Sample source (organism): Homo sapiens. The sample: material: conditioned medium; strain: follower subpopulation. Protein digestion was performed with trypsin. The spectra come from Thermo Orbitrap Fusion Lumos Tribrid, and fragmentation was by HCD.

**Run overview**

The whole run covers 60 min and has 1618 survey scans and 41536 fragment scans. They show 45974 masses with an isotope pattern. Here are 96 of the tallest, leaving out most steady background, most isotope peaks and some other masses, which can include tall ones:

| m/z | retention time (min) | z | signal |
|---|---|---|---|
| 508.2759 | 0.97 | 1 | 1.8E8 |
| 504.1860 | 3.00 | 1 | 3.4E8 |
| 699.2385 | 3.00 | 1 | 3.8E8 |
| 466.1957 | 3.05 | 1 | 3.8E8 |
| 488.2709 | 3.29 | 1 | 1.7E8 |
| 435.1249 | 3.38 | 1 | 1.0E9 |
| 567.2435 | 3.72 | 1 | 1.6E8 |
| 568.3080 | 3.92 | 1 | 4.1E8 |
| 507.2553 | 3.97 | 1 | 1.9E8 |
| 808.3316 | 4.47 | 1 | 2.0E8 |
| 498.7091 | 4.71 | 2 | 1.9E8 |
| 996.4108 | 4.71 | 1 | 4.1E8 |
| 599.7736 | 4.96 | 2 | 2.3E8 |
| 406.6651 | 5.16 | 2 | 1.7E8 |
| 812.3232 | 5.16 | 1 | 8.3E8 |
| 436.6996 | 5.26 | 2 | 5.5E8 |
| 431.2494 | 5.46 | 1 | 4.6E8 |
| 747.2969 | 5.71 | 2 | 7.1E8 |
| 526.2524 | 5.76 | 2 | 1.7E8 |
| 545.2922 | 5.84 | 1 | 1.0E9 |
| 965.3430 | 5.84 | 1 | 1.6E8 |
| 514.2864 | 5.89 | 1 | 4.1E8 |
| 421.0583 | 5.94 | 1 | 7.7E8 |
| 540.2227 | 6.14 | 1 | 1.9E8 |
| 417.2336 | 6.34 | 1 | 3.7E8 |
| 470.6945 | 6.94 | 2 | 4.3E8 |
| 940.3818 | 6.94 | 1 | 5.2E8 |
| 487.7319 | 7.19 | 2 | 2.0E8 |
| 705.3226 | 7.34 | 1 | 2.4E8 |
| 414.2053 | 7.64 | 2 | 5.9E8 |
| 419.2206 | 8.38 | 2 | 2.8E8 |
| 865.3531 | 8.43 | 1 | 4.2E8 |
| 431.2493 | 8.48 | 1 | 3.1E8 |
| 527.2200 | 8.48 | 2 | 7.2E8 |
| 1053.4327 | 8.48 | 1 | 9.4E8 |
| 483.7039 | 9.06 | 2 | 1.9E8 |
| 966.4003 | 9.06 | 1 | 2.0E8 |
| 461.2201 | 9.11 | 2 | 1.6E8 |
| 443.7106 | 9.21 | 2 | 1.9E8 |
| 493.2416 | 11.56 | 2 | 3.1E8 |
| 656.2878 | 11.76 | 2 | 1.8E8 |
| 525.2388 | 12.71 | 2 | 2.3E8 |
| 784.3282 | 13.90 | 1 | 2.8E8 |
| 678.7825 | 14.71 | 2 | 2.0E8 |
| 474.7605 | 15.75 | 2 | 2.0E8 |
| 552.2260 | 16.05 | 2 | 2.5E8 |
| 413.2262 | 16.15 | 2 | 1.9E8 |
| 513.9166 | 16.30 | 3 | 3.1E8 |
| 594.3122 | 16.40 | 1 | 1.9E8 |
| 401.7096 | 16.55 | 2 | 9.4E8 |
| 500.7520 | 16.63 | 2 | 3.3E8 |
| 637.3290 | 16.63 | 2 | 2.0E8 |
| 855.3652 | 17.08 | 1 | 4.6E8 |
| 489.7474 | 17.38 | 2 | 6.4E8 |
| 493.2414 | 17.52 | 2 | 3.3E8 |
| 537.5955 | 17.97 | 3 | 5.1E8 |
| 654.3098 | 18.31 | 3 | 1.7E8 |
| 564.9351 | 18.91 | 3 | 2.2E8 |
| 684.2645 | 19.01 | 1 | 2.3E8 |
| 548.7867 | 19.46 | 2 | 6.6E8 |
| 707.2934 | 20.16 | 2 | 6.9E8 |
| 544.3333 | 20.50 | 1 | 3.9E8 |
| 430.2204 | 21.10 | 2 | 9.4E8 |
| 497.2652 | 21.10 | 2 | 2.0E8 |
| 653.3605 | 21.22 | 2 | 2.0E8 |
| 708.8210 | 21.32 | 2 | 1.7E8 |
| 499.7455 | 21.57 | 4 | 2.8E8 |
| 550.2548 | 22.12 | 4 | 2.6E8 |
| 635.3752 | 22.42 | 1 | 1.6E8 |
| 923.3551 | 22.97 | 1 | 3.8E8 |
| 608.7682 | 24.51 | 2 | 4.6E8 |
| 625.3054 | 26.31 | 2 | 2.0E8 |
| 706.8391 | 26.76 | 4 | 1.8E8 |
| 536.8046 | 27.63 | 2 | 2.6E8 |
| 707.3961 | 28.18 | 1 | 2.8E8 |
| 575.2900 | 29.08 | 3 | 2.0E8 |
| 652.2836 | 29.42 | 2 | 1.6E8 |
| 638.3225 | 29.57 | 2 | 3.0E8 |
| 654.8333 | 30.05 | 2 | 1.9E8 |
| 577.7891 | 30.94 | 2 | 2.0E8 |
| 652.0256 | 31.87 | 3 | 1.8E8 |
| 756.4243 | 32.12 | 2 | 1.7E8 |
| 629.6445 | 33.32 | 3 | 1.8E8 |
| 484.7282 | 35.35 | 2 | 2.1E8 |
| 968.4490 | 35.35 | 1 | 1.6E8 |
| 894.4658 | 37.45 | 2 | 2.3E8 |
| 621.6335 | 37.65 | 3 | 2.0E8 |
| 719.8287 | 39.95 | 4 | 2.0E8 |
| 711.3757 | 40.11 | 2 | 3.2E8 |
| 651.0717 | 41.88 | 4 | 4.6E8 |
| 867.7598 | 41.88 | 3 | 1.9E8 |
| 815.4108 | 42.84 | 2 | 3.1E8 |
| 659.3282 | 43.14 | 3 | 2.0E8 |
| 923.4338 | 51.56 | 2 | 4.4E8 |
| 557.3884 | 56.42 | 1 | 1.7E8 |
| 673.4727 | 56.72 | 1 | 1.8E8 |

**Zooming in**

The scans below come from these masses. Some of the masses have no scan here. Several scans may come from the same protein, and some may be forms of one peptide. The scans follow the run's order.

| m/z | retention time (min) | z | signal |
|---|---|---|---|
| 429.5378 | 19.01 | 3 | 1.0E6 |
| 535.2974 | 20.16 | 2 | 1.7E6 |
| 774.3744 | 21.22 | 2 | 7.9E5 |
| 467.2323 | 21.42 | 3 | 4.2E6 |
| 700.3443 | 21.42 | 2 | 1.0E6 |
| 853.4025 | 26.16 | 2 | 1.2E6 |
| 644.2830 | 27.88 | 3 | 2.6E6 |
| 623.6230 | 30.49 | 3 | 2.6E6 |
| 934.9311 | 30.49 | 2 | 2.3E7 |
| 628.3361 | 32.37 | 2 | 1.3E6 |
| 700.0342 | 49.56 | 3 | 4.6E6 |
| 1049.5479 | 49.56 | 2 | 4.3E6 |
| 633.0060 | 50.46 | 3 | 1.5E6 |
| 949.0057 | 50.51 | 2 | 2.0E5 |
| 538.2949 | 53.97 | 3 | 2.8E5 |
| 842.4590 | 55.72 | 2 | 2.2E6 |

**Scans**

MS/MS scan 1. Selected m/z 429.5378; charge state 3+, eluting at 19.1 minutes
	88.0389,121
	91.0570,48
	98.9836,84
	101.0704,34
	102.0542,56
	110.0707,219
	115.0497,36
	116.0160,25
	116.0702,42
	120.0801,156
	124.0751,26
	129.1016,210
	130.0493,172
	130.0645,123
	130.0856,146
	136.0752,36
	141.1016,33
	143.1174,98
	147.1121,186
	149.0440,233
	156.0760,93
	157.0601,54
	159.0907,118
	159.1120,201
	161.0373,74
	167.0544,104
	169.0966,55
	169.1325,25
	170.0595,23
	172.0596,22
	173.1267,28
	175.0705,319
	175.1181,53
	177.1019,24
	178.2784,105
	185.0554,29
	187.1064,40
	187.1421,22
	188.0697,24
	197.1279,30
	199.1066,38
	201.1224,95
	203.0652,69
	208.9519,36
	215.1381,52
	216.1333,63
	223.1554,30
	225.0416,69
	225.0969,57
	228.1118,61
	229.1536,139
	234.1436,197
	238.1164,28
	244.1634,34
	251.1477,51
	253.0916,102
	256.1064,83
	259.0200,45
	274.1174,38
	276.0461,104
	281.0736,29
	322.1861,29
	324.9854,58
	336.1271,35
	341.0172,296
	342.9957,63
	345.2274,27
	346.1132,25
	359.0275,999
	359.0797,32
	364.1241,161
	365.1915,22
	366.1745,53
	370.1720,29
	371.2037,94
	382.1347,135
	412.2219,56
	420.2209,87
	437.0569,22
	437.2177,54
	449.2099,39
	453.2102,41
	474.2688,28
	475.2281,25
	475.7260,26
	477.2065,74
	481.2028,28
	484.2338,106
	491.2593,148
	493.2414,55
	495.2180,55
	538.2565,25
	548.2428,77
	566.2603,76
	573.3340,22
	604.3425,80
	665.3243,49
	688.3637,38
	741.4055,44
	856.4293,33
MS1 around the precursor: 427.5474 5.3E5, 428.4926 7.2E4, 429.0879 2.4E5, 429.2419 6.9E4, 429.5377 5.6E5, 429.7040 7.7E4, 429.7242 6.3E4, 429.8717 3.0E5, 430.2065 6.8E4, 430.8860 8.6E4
Putative peptide: DSVEDHLAWSK
Estimated probability: 0.99
Annotation: 175.0705 (a2), 110.0707 (immonium H), 129.1016 (y1-H2O), 234.1436 (y2), 147.1121 (y1), 364.1241 (internal EDH-H2O), 491.2593 (y4), 130.0856 (y1-NH3), 382.1347 (internal EDH), 88.0389 (a1), 159.0907 (immonium W), 484.2338 (y8-H2O^2+), 371.2037 (y6^2+), 420.2209 (y3), 604.3425 (y5), 203.0652 (b2), 216.1333 (y2-H2O), 102.0542 (immonium E), 493.2414 (y8^2+), 495.2180 (internal EDHL), 366.1745 (internal DHL), 741.4055 (y6), 856.4293 (y7), 322.1861 (internal HLA), 185.0554 (b2-H2O), 481.2028 (internal VEDH)

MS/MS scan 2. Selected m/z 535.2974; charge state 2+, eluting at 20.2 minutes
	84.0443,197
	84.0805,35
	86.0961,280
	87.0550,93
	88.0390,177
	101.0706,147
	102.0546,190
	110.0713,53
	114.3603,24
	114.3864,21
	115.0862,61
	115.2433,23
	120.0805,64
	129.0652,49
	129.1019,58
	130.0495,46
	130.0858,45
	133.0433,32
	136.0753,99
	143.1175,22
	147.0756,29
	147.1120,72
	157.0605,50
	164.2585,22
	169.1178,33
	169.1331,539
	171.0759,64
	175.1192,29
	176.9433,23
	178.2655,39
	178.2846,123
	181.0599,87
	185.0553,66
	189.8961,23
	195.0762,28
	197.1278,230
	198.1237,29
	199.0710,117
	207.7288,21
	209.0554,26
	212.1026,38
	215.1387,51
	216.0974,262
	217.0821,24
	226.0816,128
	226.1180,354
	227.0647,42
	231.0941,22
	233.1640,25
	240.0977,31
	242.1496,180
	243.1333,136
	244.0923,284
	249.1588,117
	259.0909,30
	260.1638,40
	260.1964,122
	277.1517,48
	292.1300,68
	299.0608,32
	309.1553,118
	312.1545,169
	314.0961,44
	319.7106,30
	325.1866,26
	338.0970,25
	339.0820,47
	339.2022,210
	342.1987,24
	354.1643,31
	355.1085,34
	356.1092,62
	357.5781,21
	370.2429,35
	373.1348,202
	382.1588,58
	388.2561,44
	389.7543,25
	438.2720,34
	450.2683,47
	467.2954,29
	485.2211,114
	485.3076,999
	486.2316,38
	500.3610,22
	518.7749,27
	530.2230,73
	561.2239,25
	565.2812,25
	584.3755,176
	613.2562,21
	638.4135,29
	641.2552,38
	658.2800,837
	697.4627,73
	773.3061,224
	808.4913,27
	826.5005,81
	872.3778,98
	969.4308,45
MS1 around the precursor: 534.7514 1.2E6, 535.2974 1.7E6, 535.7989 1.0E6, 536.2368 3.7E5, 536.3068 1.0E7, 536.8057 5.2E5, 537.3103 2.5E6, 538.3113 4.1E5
Putative peptide: NEEIVPQIK
Estimated probability: 0.99
Annotation: 485.3076 (y4), 244.0923 (b2), 86.0961 (immonium L/I), 216.0974 (a2), 339.2022 (internal PQI), 373.1348 (b3), 84.0443 (immonium E-H2O), 102.0546 (immonium E), 584.3755 (y5), 101.0706 (immonium Q), 226.0816 (b2-H2O), 260.1964 (y2), 87.0550 (a1), 826.5005 (y7), 697.4627 (y6), 147.1120 (y1), 356.1092 (b3-NH3), 129.1019 (y1-H2O), 130.0858 (y1-NH3), 388.2561 (y3), 227.0647 (b2-NH3), 84.0805 (immonium K-NH3), 370.2429 (y3-H2O), 438.2720 (internal IVPQ), 467.2954 (y4-H2O), 808.4913 (y7-H2O), 325.1866 (internal VPQ), 342.1987 (internal EIV)

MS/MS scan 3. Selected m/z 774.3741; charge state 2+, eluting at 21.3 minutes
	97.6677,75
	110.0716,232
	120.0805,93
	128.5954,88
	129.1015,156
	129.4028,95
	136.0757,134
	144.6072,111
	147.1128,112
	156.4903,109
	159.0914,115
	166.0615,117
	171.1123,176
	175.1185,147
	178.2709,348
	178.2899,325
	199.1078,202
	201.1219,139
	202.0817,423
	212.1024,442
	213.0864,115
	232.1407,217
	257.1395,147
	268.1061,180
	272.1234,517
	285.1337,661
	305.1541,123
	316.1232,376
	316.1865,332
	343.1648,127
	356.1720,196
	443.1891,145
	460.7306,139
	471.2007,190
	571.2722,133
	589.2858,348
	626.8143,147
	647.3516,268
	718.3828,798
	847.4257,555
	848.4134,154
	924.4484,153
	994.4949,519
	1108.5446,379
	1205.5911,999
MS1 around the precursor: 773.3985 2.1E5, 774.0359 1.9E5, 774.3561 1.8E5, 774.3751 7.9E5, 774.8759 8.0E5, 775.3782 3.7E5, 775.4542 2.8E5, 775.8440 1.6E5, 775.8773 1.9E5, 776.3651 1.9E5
Putative peptide: GDVAPNFEANTTVGR
Estimated probability: 0.99
Annotation: 1205.5911 (y11), 718.3828 (y7), 847.4257 (y8), 994.4949 (y9), 272.1234 (b3), 1108.5446 (y10), 647.3516 (y6), 232.1407 (y2), 175.1185 (y1), 343.1648 (b4), 120.0805 (immonium F)

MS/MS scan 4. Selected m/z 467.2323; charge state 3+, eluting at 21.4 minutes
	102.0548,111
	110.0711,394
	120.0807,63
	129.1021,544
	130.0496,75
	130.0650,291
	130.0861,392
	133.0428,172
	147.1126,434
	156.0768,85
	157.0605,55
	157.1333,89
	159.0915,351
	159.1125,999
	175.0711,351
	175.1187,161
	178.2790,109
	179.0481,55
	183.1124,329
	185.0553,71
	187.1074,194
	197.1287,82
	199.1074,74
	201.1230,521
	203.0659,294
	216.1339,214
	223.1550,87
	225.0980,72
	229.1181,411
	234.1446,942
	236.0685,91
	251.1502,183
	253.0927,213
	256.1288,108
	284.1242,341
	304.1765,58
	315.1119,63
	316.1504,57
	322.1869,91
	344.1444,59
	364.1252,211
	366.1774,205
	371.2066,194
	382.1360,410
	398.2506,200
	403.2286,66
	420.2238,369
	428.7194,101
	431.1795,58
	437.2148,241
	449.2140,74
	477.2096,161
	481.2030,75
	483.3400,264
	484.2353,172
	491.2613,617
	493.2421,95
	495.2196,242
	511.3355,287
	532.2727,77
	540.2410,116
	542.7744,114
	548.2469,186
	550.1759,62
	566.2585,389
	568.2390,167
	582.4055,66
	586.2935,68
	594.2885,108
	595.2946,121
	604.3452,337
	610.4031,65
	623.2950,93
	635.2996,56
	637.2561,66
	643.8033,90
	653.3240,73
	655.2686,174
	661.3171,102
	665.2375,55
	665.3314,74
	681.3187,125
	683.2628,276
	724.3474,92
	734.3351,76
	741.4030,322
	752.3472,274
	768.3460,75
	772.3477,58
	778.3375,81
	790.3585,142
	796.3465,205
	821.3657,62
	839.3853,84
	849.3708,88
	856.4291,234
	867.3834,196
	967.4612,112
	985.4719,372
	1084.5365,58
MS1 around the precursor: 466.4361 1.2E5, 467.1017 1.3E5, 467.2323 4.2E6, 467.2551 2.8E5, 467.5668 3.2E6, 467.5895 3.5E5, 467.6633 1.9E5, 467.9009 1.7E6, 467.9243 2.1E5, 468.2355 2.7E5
Relative to scan 1, the neutral mass is about 113.08 Da heavier. Recurring here: scan 1's y2, y3, y4, y5, y6, y6^2+, y7 and y8^2+. Shifted by that mass: scan 1's b2 to 316.1504 (b3 here).
Putative peptide: IDSVEDHLAWSK
Estimated probability: 0.99
Annotation: 234.1446 (y2), 491.2613 (y4), 129.1021 (y1-H2O), 201.1230 (a2), 147.1126 (y1), 229.1181 (b2), 382.1360 (internal EDH), 110.0711 (immonium H), 130.0861 (y1-NH3), 985.4719 (y8), 420.2238 (y3), 159.0915 (immonium W), 604.3452 (y5), 741.4030 (y6), 495.2196 (internal EDHL), 437.2148 (internal DHLA), 856.4291 (y7), 216.1339 (y2-H2O), 364.1252 (internal EDH-H2O), 796.3465 (b7), 366.1774 (internal DHL), 371.2066 (y6^2+), 484.2353 (y8-H2O^2+), 542.7744 (y9^2+), 967.4612 (y8-H2O), 102.0548 (immonium E), 428.7194 (y7^2+), 493.2421 (y8^2+), 322.1869 (internal HLA), 643.8033 (y11^2+), 778.3375 (b7-H2O), 481.2030 (internal VEDH), 586.2935 (y10^2+), 344.1444 (internal VED), 431.1795 (internal DSVE), 1084.5365 (y9), 316.1504 (b3)

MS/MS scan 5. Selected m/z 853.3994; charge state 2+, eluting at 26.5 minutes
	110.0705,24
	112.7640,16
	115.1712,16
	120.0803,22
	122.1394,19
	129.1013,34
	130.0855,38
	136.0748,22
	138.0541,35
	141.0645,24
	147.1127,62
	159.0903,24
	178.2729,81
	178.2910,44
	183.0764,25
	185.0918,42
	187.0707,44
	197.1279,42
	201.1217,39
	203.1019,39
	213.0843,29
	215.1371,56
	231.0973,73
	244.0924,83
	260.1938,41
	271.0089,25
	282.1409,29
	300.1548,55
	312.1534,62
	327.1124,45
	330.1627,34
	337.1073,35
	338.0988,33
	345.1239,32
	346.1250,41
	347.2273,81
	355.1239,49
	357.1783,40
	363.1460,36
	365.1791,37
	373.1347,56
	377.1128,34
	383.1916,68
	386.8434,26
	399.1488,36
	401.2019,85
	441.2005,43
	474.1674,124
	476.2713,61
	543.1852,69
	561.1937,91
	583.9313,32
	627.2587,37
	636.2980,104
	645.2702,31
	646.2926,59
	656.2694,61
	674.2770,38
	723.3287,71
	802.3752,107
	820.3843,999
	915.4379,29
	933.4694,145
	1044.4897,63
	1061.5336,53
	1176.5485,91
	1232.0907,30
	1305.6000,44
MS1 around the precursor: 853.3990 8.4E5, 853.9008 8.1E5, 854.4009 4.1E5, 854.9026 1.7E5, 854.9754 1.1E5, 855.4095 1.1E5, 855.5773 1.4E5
Putative peptide: ADLTEDQLPSC[Carbamidomethyl]ESLK
Estimated probability: 0.99
Annotation: 820.3843 (y7), 933.4694 (y8), 474.1674 (internal PSC[Carbamidomethyl]E), 802.3752 (y7-H2O), 636.2980 (y5), 1176.5485 (y10), 561.1937 (internal PSC[Carbamidomethyl]ES), 401.2019 (b4), 244.0924 (internal DQ), 347.2273 (y3), 231.0973 (internal TE), 723.3287 (y6), 383.1916 (b4-H2O), 1044.4897 (y9-NH3), 147.1127 (y1), 312.1534 (internal DLT-H2O), 476.2713 (y4), 215.1371 (internal LT), 373.1347 (internal EDQ), 300.1548 (b3), 1061.5336 (y9), 355.1239 (internal EDQ-H2O), 327.1124 (internal PSC[Carbamidomethyl]-H2O), 187.0707 (b2), 1305.6000 (y11), 197.1279 (internal LT-H2O), 185.0918 (internal PS), 346.1250 (internal TED), 260.1938 (y2), 357.1783 (internal DQL), 201.1217 (internal SL), 203.1019 (internal TE-CO), 130.0855 (y1-NH3), 674.2770 (internal PSC[Carbamidomethyl]ESL), 627.2587 (b6-H2O), 377.1128 (internal SC[Carbamidomethyl]E), 330.1627 (internal DLT), 129.1013 (y1-H2O), 345.1239 (internal PSC[Carbamidomethyl]), 645.2702 (b6), 213.0843 (internal TE-H2O), 282.1409 (b3-H2O)

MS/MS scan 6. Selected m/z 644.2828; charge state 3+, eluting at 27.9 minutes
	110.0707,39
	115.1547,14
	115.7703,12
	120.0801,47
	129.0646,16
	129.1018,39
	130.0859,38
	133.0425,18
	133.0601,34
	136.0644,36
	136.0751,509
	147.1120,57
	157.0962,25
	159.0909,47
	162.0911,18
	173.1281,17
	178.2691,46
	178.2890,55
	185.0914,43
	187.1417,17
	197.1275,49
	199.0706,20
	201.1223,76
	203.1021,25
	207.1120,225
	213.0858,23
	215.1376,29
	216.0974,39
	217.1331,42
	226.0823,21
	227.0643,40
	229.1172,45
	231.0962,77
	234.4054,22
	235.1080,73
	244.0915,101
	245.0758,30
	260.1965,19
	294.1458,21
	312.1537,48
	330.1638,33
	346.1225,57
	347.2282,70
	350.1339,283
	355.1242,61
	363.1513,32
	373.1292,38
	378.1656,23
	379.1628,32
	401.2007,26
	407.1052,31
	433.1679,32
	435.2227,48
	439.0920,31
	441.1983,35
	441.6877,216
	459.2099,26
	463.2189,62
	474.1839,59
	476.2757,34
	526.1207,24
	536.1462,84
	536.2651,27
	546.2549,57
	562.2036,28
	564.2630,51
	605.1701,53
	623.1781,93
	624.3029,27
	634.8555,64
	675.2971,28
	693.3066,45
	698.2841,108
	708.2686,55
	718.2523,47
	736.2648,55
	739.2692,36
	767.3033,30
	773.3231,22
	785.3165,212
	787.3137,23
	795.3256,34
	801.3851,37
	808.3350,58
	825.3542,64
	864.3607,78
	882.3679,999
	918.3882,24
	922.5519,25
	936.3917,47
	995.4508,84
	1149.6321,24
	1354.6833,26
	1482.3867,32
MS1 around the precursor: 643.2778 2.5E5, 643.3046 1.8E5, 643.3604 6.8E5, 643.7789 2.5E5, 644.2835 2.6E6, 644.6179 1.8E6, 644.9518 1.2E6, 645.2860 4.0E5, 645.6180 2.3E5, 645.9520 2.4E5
Relative to scan 5, this peptide measures about 225.04 Da heavier. Recurring here: scan 5's y1, y2, y3 and y4.
Putative peptide: YADLTEDQLPSC[Cysteinyl]ESLK
Estimated probability: 0.90
Annotation: 882.3679 (y7), 136.0751 (immonium Y), 350.1339 (b3), 207.1120 (a2), 441.6877 (y7^2+), 785.3165 (y6), 698.2841 (y5), 244.0915 (internal DQ), 623.1781 (internal PSC[Cysteinyl]ES), 995.4508 (y8), 536.1462 (internal PSC[Cysteinyl]E), 864.3607 (y7-H2O), 231.0962 (internal TE), 201.1223 (internal SL), 235.1080 (b2), 347.2282 (y3), 463.2189 (b4), 474.1839 (internal TEDQ), 808.3350 (b7), 346.1225 (internal TED), 147.1120 (y1), 546.2549 (b5-H2O), 736.2648 (internal PSC[Cysteinyl]ESL), 564.2630 (b5), 197.1275 (internal LT-H2O), 435.2227 (a4), 312.1537 (internal DLT-H2O), 936.3917 (b8), 693.3066 (b6), 229.1172 (internal DL), 185.0914 (internal PS), 227.0643 (internal ED-H2O), 129.1018 (y1-H2O), 216.0974 (internal DQ-CO), 130.0859 (y1-NH3), 476.2757 (y4), 330.1638 (internal DLT), 439.0920 (internal SC[Cysteinyl]E), 407.1052 (internal PSC[Cysteinyl]), 245.0758 (internal ED), 767.3033 (y6-H2O), 215.1376 (internal LT), 675.2971 (b6-H2O), 401.2007 (internal ADLT), 459.2099 (internal DLTE), 157.0962 (internal PS-CO), 203.1021 (internal TE-CO), 918.3882 (b8-H2O), 213.0858 (internal TE-H2O), 260.1965 (y2), 187.1417 (internal LT-CO), 173.1281 (internal SL-CO)

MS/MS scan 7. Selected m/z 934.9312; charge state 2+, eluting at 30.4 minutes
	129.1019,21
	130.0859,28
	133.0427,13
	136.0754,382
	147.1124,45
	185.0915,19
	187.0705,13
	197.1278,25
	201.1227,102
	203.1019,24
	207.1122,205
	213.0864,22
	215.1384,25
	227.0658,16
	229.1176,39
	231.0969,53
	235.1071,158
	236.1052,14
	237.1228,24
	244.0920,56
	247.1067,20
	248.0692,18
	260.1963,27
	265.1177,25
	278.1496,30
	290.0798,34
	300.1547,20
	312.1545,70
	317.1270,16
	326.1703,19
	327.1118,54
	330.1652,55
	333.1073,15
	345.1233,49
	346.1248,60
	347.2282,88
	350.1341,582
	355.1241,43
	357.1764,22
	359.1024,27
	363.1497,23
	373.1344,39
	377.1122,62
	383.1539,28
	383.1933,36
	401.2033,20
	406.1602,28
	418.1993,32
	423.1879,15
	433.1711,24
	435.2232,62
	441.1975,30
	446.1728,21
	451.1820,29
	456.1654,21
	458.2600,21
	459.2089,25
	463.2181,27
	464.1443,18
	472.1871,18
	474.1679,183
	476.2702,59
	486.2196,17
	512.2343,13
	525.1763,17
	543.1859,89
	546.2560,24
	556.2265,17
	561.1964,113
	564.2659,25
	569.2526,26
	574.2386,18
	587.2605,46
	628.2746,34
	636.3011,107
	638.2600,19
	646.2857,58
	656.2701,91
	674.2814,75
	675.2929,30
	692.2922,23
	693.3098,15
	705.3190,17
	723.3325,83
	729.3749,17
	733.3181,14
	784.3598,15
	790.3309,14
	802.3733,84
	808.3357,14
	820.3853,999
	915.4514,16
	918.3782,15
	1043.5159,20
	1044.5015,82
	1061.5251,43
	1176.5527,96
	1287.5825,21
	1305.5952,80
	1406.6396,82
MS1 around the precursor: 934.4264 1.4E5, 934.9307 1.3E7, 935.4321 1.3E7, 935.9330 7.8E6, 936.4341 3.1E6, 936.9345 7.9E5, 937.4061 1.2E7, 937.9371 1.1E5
Compared with scan 6, this peptide measures about 61.98 Da lighter. Recurring here: scan 6's b4, b5, b6, b7, y1, y2, y3 and y4. Moved by the same mass: that scan's y5 to 636.3011, y6 to 723.3325, y7 to 820.3853.
Putative peptide: YADLTEDQLPSC[Carbamidomethyl]ESLK
Estimated probability: 0.99
Annotation: 820.3853 (y7), 350.1341 (b3), 136.0754 (immonium Y), 207.1122 (a2), 474.1679 (internal PSC[Carbamidomethyl]E), 235.1071 (b2), 561.1964 (internal PSC[Carbamidomethyl]ES), 636.3011 (y5), 201.1227 (internal SL), 1176.5527 (y10), 347.2282 (y3), 802.3733 (y7-H2O), 723.3325 (y6), 1406.6396 (y12), 1044.5015 (y9-NH3), 1305.5952 (y11), 674.2814 (internal PSC[Carbamidomethyl]ESL), 312.1545 (internal DLT-H2O), 377.1122 (internal SC[Carbamidomethyl]E), 435.2232 (a4), 346.1248 (internal TED), 476.2702 (y4), 244.0920 (internal DQ), 330.1652 (internal DLT), 327.1118 (internal PSC[Carbamidomethyl]-H2O), 231.0969 (internal TE), 345.1233 (internal PSC[Carbamidomethyl]), 147.1124 (y1), 355.1241 (internal EDQ-H2O), 1061.5251 (y9), 373.1344 (internal EDQ), 229.1176 (internal DL), 290.0798 (internal C[Carbamidomethyl]E), 675.2929 (b6-H2O), 130.0859 (y1-NH3), 359.1024 (internal SC[Carbamidomethyl]E-H2O), 260.1963 (y2), 463.2181 (b4), 564.2659 (b5), 459.2089 (internal DLTE), 197.1278 (internal LT-H2O), 215.1384 (internal LT), 203.1019 (internal TE-CO), 546.2560 (b5-H2O), 357.1764 (internal DQL), 213.0864 (internal TE-H2O), 1287.5825 (y11-H2O), 129.1019 (y1-H2O), 458.2600 (y4-H2O), 300.1547 (internal ADL), 1043.5159 (y9-H2O), 401.2033 (internal ADLT), 185.0915 (internal PS), 248.0692 (internal SC[Carbamidomethyl]), 464.1443 (internal SC[Carbamidomethyl]ES), 705.3190 (y6-H2O), 486.2196 (internal EDQL), 915.4514 (y8-H2O), 693.3098 (b6), 918.3782 (b8-H2O), 790.3309 (b7-H2O), 808.3357 (b7), 133.0427 (immonium C(cam)), 187.0705 (internal AD)

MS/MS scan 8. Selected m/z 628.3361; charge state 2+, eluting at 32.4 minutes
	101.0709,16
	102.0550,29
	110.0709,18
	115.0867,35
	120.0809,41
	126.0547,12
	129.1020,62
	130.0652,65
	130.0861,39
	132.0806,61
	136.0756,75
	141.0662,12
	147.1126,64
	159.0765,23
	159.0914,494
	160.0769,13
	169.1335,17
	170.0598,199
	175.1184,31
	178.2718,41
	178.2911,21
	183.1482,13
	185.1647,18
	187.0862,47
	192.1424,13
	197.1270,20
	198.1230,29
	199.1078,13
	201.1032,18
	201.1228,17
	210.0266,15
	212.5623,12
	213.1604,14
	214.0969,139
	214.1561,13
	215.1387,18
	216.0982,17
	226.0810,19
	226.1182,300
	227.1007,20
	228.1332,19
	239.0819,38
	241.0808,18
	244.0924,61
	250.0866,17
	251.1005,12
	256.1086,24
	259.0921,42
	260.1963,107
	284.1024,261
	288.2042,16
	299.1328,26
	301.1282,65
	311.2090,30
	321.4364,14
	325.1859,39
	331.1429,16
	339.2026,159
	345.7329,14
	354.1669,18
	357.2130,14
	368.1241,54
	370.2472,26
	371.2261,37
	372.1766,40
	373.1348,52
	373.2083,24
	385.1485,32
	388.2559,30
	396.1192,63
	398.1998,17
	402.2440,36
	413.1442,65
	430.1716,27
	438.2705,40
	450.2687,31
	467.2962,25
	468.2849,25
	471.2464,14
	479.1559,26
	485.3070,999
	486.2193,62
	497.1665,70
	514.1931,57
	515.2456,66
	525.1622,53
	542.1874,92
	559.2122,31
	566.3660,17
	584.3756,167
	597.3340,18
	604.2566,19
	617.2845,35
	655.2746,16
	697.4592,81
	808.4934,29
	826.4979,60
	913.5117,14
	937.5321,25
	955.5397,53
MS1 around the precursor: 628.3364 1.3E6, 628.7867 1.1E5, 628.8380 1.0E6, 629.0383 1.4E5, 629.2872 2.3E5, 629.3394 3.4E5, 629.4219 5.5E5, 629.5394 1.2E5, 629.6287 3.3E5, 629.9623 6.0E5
Relative to scan 2, this peptide measures about 186.08 Da heavier. Recurring here: scan 2's y1, y2, y3, y4, y5, y6 and y7. Shifted by that mass: scan 2's b2 to 430.1716 (b3 here), b3 to 559.2122 (b4 here).
Putative peptide: WNEEIVPQIK
Estimated probability: 0.99
Annotation: 485.3070 (y4), 159.0914 (immonium W), 226.1182 (internal PQ), 284.1024 (b2-NH3), 584.3756 (y5), 339.2026 (internal PQI), 260.1963 (y2), 542.1874 (b4-NH3), 697.4592 (y6), 413.1442 (b3-NH3), 301.1282 (b2), 147.1126 (y1), 129.1020 (y1-H2O), 486.2193 (internal NEEI), 244.0924 (internal NE), 826.4979 (y7), 955.5397 (y8), 373.1348 (internal NEE), 259.0921 (internal EE), 438.2705 (internal IVPQ), 372.1766 (internal EEI), 325.1859 (internal VPQ), 130.0861 (y1-NH3), 371.2261 (y3-NH3), 559.2122 (b4), 388.2559 (y3), 102.0550 (immonium E), 808.4934 (y7-H2O), 198.1230 (internal PQ-CO), 430.1716 (b3), 370.2472 (y3-H2O), 467.2962 (y4-H2O), 468.2849 (y4-NH3), 937.5321 (y8-H2O), 197.1270 (internal VP), 226.0810 (internal NE-H2O), 241.0808 (internal EE-H2O), 185.1647 (internal IV-CO), 354.1669 (internal EEI-H2O), 169.1335 (internal VP-CO), 216.0982 (internal NE-CO), 101.0709 (immonium Q), 655.2746 (b5-NH3), 471.2464 (internal EEIV), 213.1604 (internal IV)

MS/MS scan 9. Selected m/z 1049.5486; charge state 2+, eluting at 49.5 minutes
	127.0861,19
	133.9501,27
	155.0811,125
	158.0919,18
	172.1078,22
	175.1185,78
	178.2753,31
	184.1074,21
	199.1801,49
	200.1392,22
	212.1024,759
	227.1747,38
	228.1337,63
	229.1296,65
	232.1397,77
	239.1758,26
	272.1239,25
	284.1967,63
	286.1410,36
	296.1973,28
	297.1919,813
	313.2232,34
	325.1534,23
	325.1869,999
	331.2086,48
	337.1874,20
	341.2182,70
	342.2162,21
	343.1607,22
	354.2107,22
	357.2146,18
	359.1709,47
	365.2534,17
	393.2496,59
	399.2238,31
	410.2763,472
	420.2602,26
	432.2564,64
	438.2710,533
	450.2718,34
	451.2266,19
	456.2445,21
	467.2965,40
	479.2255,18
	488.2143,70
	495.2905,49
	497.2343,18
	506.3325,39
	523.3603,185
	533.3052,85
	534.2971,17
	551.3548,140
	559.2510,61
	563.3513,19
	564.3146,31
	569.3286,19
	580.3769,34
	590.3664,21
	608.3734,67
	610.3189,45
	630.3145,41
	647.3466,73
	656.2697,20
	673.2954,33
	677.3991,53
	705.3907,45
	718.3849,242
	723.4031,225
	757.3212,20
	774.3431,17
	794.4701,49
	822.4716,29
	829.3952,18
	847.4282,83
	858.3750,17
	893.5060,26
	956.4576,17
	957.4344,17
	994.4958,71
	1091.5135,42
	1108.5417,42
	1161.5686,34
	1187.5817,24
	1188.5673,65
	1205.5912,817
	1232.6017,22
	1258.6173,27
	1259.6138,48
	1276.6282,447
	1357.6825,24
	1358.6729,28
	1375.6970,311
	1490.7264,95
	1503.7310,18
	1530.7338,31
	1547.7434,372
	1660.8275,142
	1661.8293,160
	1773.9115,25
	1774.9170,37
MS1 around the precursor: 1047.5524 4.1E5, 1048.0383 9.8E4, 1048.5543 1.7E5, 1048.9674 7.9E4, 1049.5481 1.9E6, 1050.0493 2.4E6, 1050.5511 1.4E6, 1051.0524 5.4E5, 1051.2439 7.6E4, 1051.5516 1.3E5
Against scan 3, this peptide measures about 550.35 Da heavier. Recurring here: scan 3's y1, y2, y6, y7, y8, y9, y10 and y11. Shifted by that mass: that scan's b3 to 822.4716 (b9 here), b4 to 893.5060 (b10 here).
Putative peptide: PGGLLLGDVAPNFEANTTVGR
Estimated probability: 0.99
Annotation: 325.1869 (b4), 1205.5912 (y11), 297.1919 (a4), 212.1024 (b3), 438.2710 (b5), 410.2763 (a5), 1276.6282 (y12), 1547.7434 (y15), 1375.6970 (y13), 718.3849 (y7), 723.4031 (b8), 523.3603 (a6), 1661.8293 (y16 iso1), 1660.8275 (y16), 551.3548 (b6), 155.0811 (b2), 1490.7264 (y14), 533.3052 (y5), 847.4282 (y8), 175.1185 (y1), 232.1397 (y2), 647.3466 (y6), 994.4958 (y9), 341.2182 (internal GGLL), 488.2143 (internal PNFE), 608.3734 (b7), 1188.5673 (y11-NH3), 432.2564 (y4), 228.1337 (internal GGL), 284.1967 (internal GLL), 559.2510 (internal PNFEA), 199.1801 (internal LL-CO), 331.2086 (y3), 359.1709 (internal PNF), 705.3907 (b8-H2O), 1108.5417 (y10), 1091.5135 (y10-NH3), 630.3145 (y6-NH3), 227.1747 (internal LL), 1774.9170 (y17 iso1), 286.1410 (internal LGD), 673.2954 (internal PNFEAN), 399.2238 (internal LLGD), 822.4716 (b9), 1358.6729 (y13-NH3), 1258.6173 (y12-H2O), 893.5060 (b10), 420.2602 (b5-H2O), 272.1239 (internal GDV), 1773.9115 (y17), 1187.5817 (y11-H2O), 1357.6825 (y13-H2O), 343.1607 (internal GDVA), 590.3664 (b7-H2O), 184.1074 (a3), 127.0861 (a2), 158.0919 (y1-NH3)

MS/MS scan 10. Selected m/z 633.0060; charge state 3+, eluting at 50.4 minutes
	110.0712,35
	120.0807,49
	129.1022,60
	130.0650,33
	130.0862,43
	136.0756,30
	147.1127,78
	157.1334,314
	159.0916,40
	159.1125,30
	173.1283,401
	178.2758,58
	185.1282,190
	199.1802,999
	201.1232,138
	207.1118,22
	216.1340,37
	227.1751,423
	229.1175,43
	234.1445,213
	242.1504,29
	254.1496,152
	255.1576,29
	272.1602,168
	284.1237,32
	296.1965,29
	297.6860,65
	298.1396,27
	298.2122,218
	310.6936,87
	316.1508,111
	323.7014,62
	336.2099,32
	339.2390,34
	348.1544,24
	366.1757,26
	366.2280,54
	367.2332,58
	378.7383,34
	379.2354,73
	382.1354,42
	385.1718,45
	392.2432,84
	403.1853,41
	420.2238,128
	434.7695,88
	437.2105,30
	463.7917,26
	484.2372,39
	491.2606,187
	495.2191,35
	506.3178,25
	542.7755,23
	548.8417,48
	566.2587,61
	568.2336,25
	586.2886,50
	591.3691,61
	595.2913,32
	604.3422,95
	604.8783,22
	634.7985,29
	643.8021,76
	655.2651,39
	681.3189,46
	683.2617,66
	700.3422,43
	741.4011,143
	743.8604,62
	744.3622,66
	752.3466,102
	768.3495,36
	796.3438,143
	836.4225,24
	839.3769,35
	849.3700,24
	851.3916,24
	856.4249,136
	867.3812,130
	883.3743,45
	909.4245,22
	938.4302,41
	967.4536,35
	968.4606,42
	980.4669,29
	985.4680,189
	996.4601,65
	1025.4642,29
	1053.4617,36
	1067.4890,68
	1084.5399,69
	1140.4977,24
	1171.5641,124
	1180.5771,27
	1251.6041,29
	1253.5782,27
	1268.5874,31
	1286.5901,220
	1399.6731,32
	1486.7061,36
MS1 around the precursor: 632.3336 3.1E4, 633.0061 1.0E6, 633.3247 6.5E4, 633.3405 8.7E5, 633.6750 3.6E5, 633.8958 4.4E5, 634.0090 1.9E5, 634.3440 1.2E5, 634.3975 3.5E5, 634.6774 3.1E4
Compared with scan 4, the neutral mass is about 497.32 Da heavier. The peaks in common include scan 4's y5, y6, y7, y8, y9, y9^2+, y10^2+ and y11^2+.
Putative peptide: LIALSIDSVEDHLAWSK
Estimated probability: 0.99
Annotation: 199.1802 (a2), 227.1751 (b2), 173.1283 (internal LS-CO), 157.1334 (internal IA-CO), 1286.5901 (y11), 298.2122 (b3), 234.1445 (y2), 185.1282 (internal IA), 985.4680 (y8), 491.2606 (y4), 272.1602 (internal ALS), 254.1496 (internal ALS-H2O), 741.4011 (y6), 201.1232 (internal LS), 856.4249 (y7), 420.2238 (y3), 1171.5641 (y10), 316.1508 (internal SID), 604.3422 (y5), 147.1127 (y1), 643.8021 (y11^2+), 1084.5399 (y9), 744.3622 (y13^2+ iso1), 743.8604 (y13^2+), 129.1022 (y1-H2O), 586.2886 (y10^2+), 700.3422 (y12^2+), 130.0862 (y1-NH3), 229.1175 (internal ID), 382.1354 (internal EDH), 968.4606 (y8-H2O iso1), 159.0916 (immonium W), 484.2372 (y8-H2O^2+), 216.1340 (y2-H2O), 1486.7061 (y13), 110.0712 (immonium H), 495.2191 (internal EDHL), 967.4536 (y8-H2O), 1399.6731 (y12), 1268.5874 (y11-H2O), 437.2105 (internal DHLA), 634.7985 (y11-H2O^2+), 298.1396 (internal SID-H2O), 366.1757 (internal DHL), 542.7755 (y9^2+)

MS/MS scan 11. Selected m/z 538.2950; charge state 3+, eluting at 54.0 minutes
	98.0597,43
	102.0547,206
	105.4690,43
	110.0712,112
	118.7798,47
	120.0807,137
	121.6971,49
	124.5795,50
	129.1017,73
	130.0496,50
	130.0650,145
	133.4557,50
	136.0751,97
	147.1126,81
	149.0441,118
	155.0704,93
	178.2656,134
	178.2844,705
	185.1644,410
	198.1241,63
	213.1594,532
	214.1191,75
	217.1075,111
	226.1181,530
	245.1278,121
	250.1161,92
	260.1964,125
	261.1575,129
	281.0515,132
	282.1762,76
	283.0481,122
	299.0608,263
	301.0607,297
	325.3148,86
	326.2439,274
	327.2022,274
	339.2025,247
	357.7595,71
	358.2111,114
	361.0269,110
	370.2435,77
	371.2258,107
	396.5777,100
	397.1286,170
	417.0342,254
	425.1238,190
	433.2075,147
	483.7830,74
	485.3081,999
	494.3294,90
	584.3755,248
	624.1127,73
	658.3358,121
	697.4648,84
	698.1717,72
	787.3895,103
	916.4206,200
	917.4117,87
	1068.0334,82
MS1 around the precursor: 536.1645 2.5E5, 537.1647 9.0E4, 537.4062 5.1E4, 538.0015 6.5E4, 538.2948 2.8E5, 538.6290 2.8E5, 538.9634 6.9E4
Relative to scan 8, this peptide measures about 357.21 Da heavier. Recurring here: scan 8's y1, y2, y4, y5 and y6. Moved by the same mass: scan 8's b2 to 658.3358 (b5 here), b4 to 916.4206 (b7 here).
Putative peptide: LPFWNEEIVPQIK
Estimated probability: 0.99
Annotation: 485.3081 (y4), 584.3755 (y5), 339.2025 (internal PQI), 102.0547 (immonium E), 916.4206 (b7), 120.0807 (immonium F), 260.1964 (y2), 658.3358 (b5), 358.2111 (b3), 371.2258 (y3-NH3), 697.4648 (y6), 147.1126 (y1), 370.2435 (y3-H2O), 129.1017 (y1-H2O)

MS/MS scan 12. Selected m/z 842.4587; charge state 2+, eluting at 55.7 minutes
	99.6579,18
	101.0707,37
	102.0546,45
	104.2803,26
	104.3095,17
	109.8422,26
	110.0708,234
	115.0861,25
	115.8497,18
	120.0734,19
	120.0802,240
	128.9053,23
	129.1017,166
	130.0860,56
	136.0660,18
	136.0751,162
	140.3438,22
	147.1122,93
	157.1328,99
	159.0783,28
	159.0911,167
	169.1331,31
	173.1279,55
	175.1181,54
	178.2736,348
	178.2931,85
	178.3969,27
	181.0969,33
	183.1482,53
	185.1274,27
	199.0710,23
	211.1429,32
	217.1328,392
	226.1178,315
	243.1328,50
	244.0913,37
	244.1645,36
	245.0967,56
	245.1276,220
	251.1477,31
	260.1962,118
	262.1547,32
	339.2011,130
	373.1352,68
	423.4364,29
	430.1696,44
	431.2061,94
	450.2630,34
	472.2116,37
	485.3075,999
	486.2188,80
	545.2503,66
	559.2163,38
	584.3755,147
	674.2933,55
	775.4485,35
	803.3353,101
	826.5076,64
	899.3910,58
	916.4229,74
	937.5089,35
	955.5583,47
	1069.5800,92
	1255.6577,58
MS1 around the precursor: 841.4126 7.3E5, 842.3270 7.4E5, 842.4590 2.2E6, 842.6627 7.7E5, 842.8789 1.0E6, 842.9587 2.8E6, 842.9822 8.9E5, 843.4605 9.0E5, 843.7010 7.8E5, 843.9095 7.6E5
Compared with scan 11, the neutral mass is about 71.04 Da heavier. Shared peaks include that scan's y1, y2, y4 and y5.
Putative peptide: ALPFWNEEIVPQIK
Estimated probability: 0.99
Annotation: 485.3075 (y4), 120.0802 (immonium F), 159.0911 (immonium W), 129.1017 (y1-H2O), 584.3755 (y5), 339.2011 (internal PQI), 260.1962 (y2), 803.3353 (internal PFWNEE), 157.1328 (a2), 431.2061 (internal PFW), 147.1122 (y1), 1069.5800 (y9), 486.2188 (internal NEEI), 373.1352 (internal NEE), 545.2503 (internal PFWN), 826.5076 (y7), 1255.6577 (y10), 130.0860 (y1-NH3), 674.2933 (internal PFWNE), 955.5583 (y8), 102.0546 (immonium E), 430.1696 (internal WNE), 559.2163 (internal WNEE), 101.0707 (immonium Q), 185.1274 (b2)

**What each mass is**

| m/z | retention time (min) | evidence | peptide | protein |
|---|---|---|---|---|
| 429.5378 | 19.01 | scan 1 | DSVEDHLAWSK | PRDX6 |
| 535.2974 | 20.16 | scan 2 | NEEIVPQIK | PGAM1 (or a close relative) |
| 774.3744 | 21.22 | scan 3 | GDVAPNFEANTTVGR | PRDX6 |
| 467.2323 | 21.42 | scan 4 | IDSVEDHLAWSK | PRDX6 |
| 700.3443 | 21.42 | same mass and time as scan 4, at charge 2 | IDSVEDHLAWSK | PRDX6 |
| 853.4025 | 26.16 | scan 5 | ADLTEDQLPSC[Carbamidomethyl]ESLK | PGAM1 |
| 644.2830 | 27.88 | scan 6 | YADLTEDQLPSC[Cysteinyl]ESLK | PGAM1 |
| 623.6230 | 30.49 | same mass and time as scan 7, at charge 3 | YADLTEDQLPSC[Carbamidomethyl]ESLK | PGAM1 |
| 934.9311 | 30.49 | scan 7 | YADLTEDQLPSC[Carbamidomethyl]ESLK | PGAM1 |
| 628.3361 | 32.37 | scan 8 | WNEEIVPQIK | PGAM1 (or a close relative) |
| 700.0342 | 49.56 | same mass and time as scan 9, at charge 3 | PGGLLLGDVAPNFEANTTVGR | PRDX6 |
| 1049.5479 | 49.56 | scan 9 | PGGLLLGDVAPNFEANTTVGR | PRDX6 |
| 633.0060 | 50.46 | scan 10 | LIALSIDSVEDHLAWSK | PRDX6 |
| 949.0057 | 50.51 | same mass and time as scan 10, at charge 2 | LIALSIDSVEDHLAWSK | PRDX6 |
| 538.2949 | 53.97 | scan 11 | LPFWNEEIVPQIK | PGAM1 (or a close relative) |
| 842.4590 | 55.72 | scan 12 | ALPFWNEEIVPQIK | PGAM1 (or a close relative) |

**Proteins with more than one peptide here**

- Scans 1, 3, 4, 9 and 10: 5 peptides of Peroxiredoxin-6 (PRDX6, P30041). These scans cover residues 2-22 and 68-84 of its 224 residues.
- Scans 2, 5, 6, 7, 8, 11 and 12: 6 peptides of Phosphoglycerate mutase 1 (PGAM1, P18669). These scans cover residues 142-157 and 163-176 of its 254 residues. 4 of the peptides could also come from a close relative.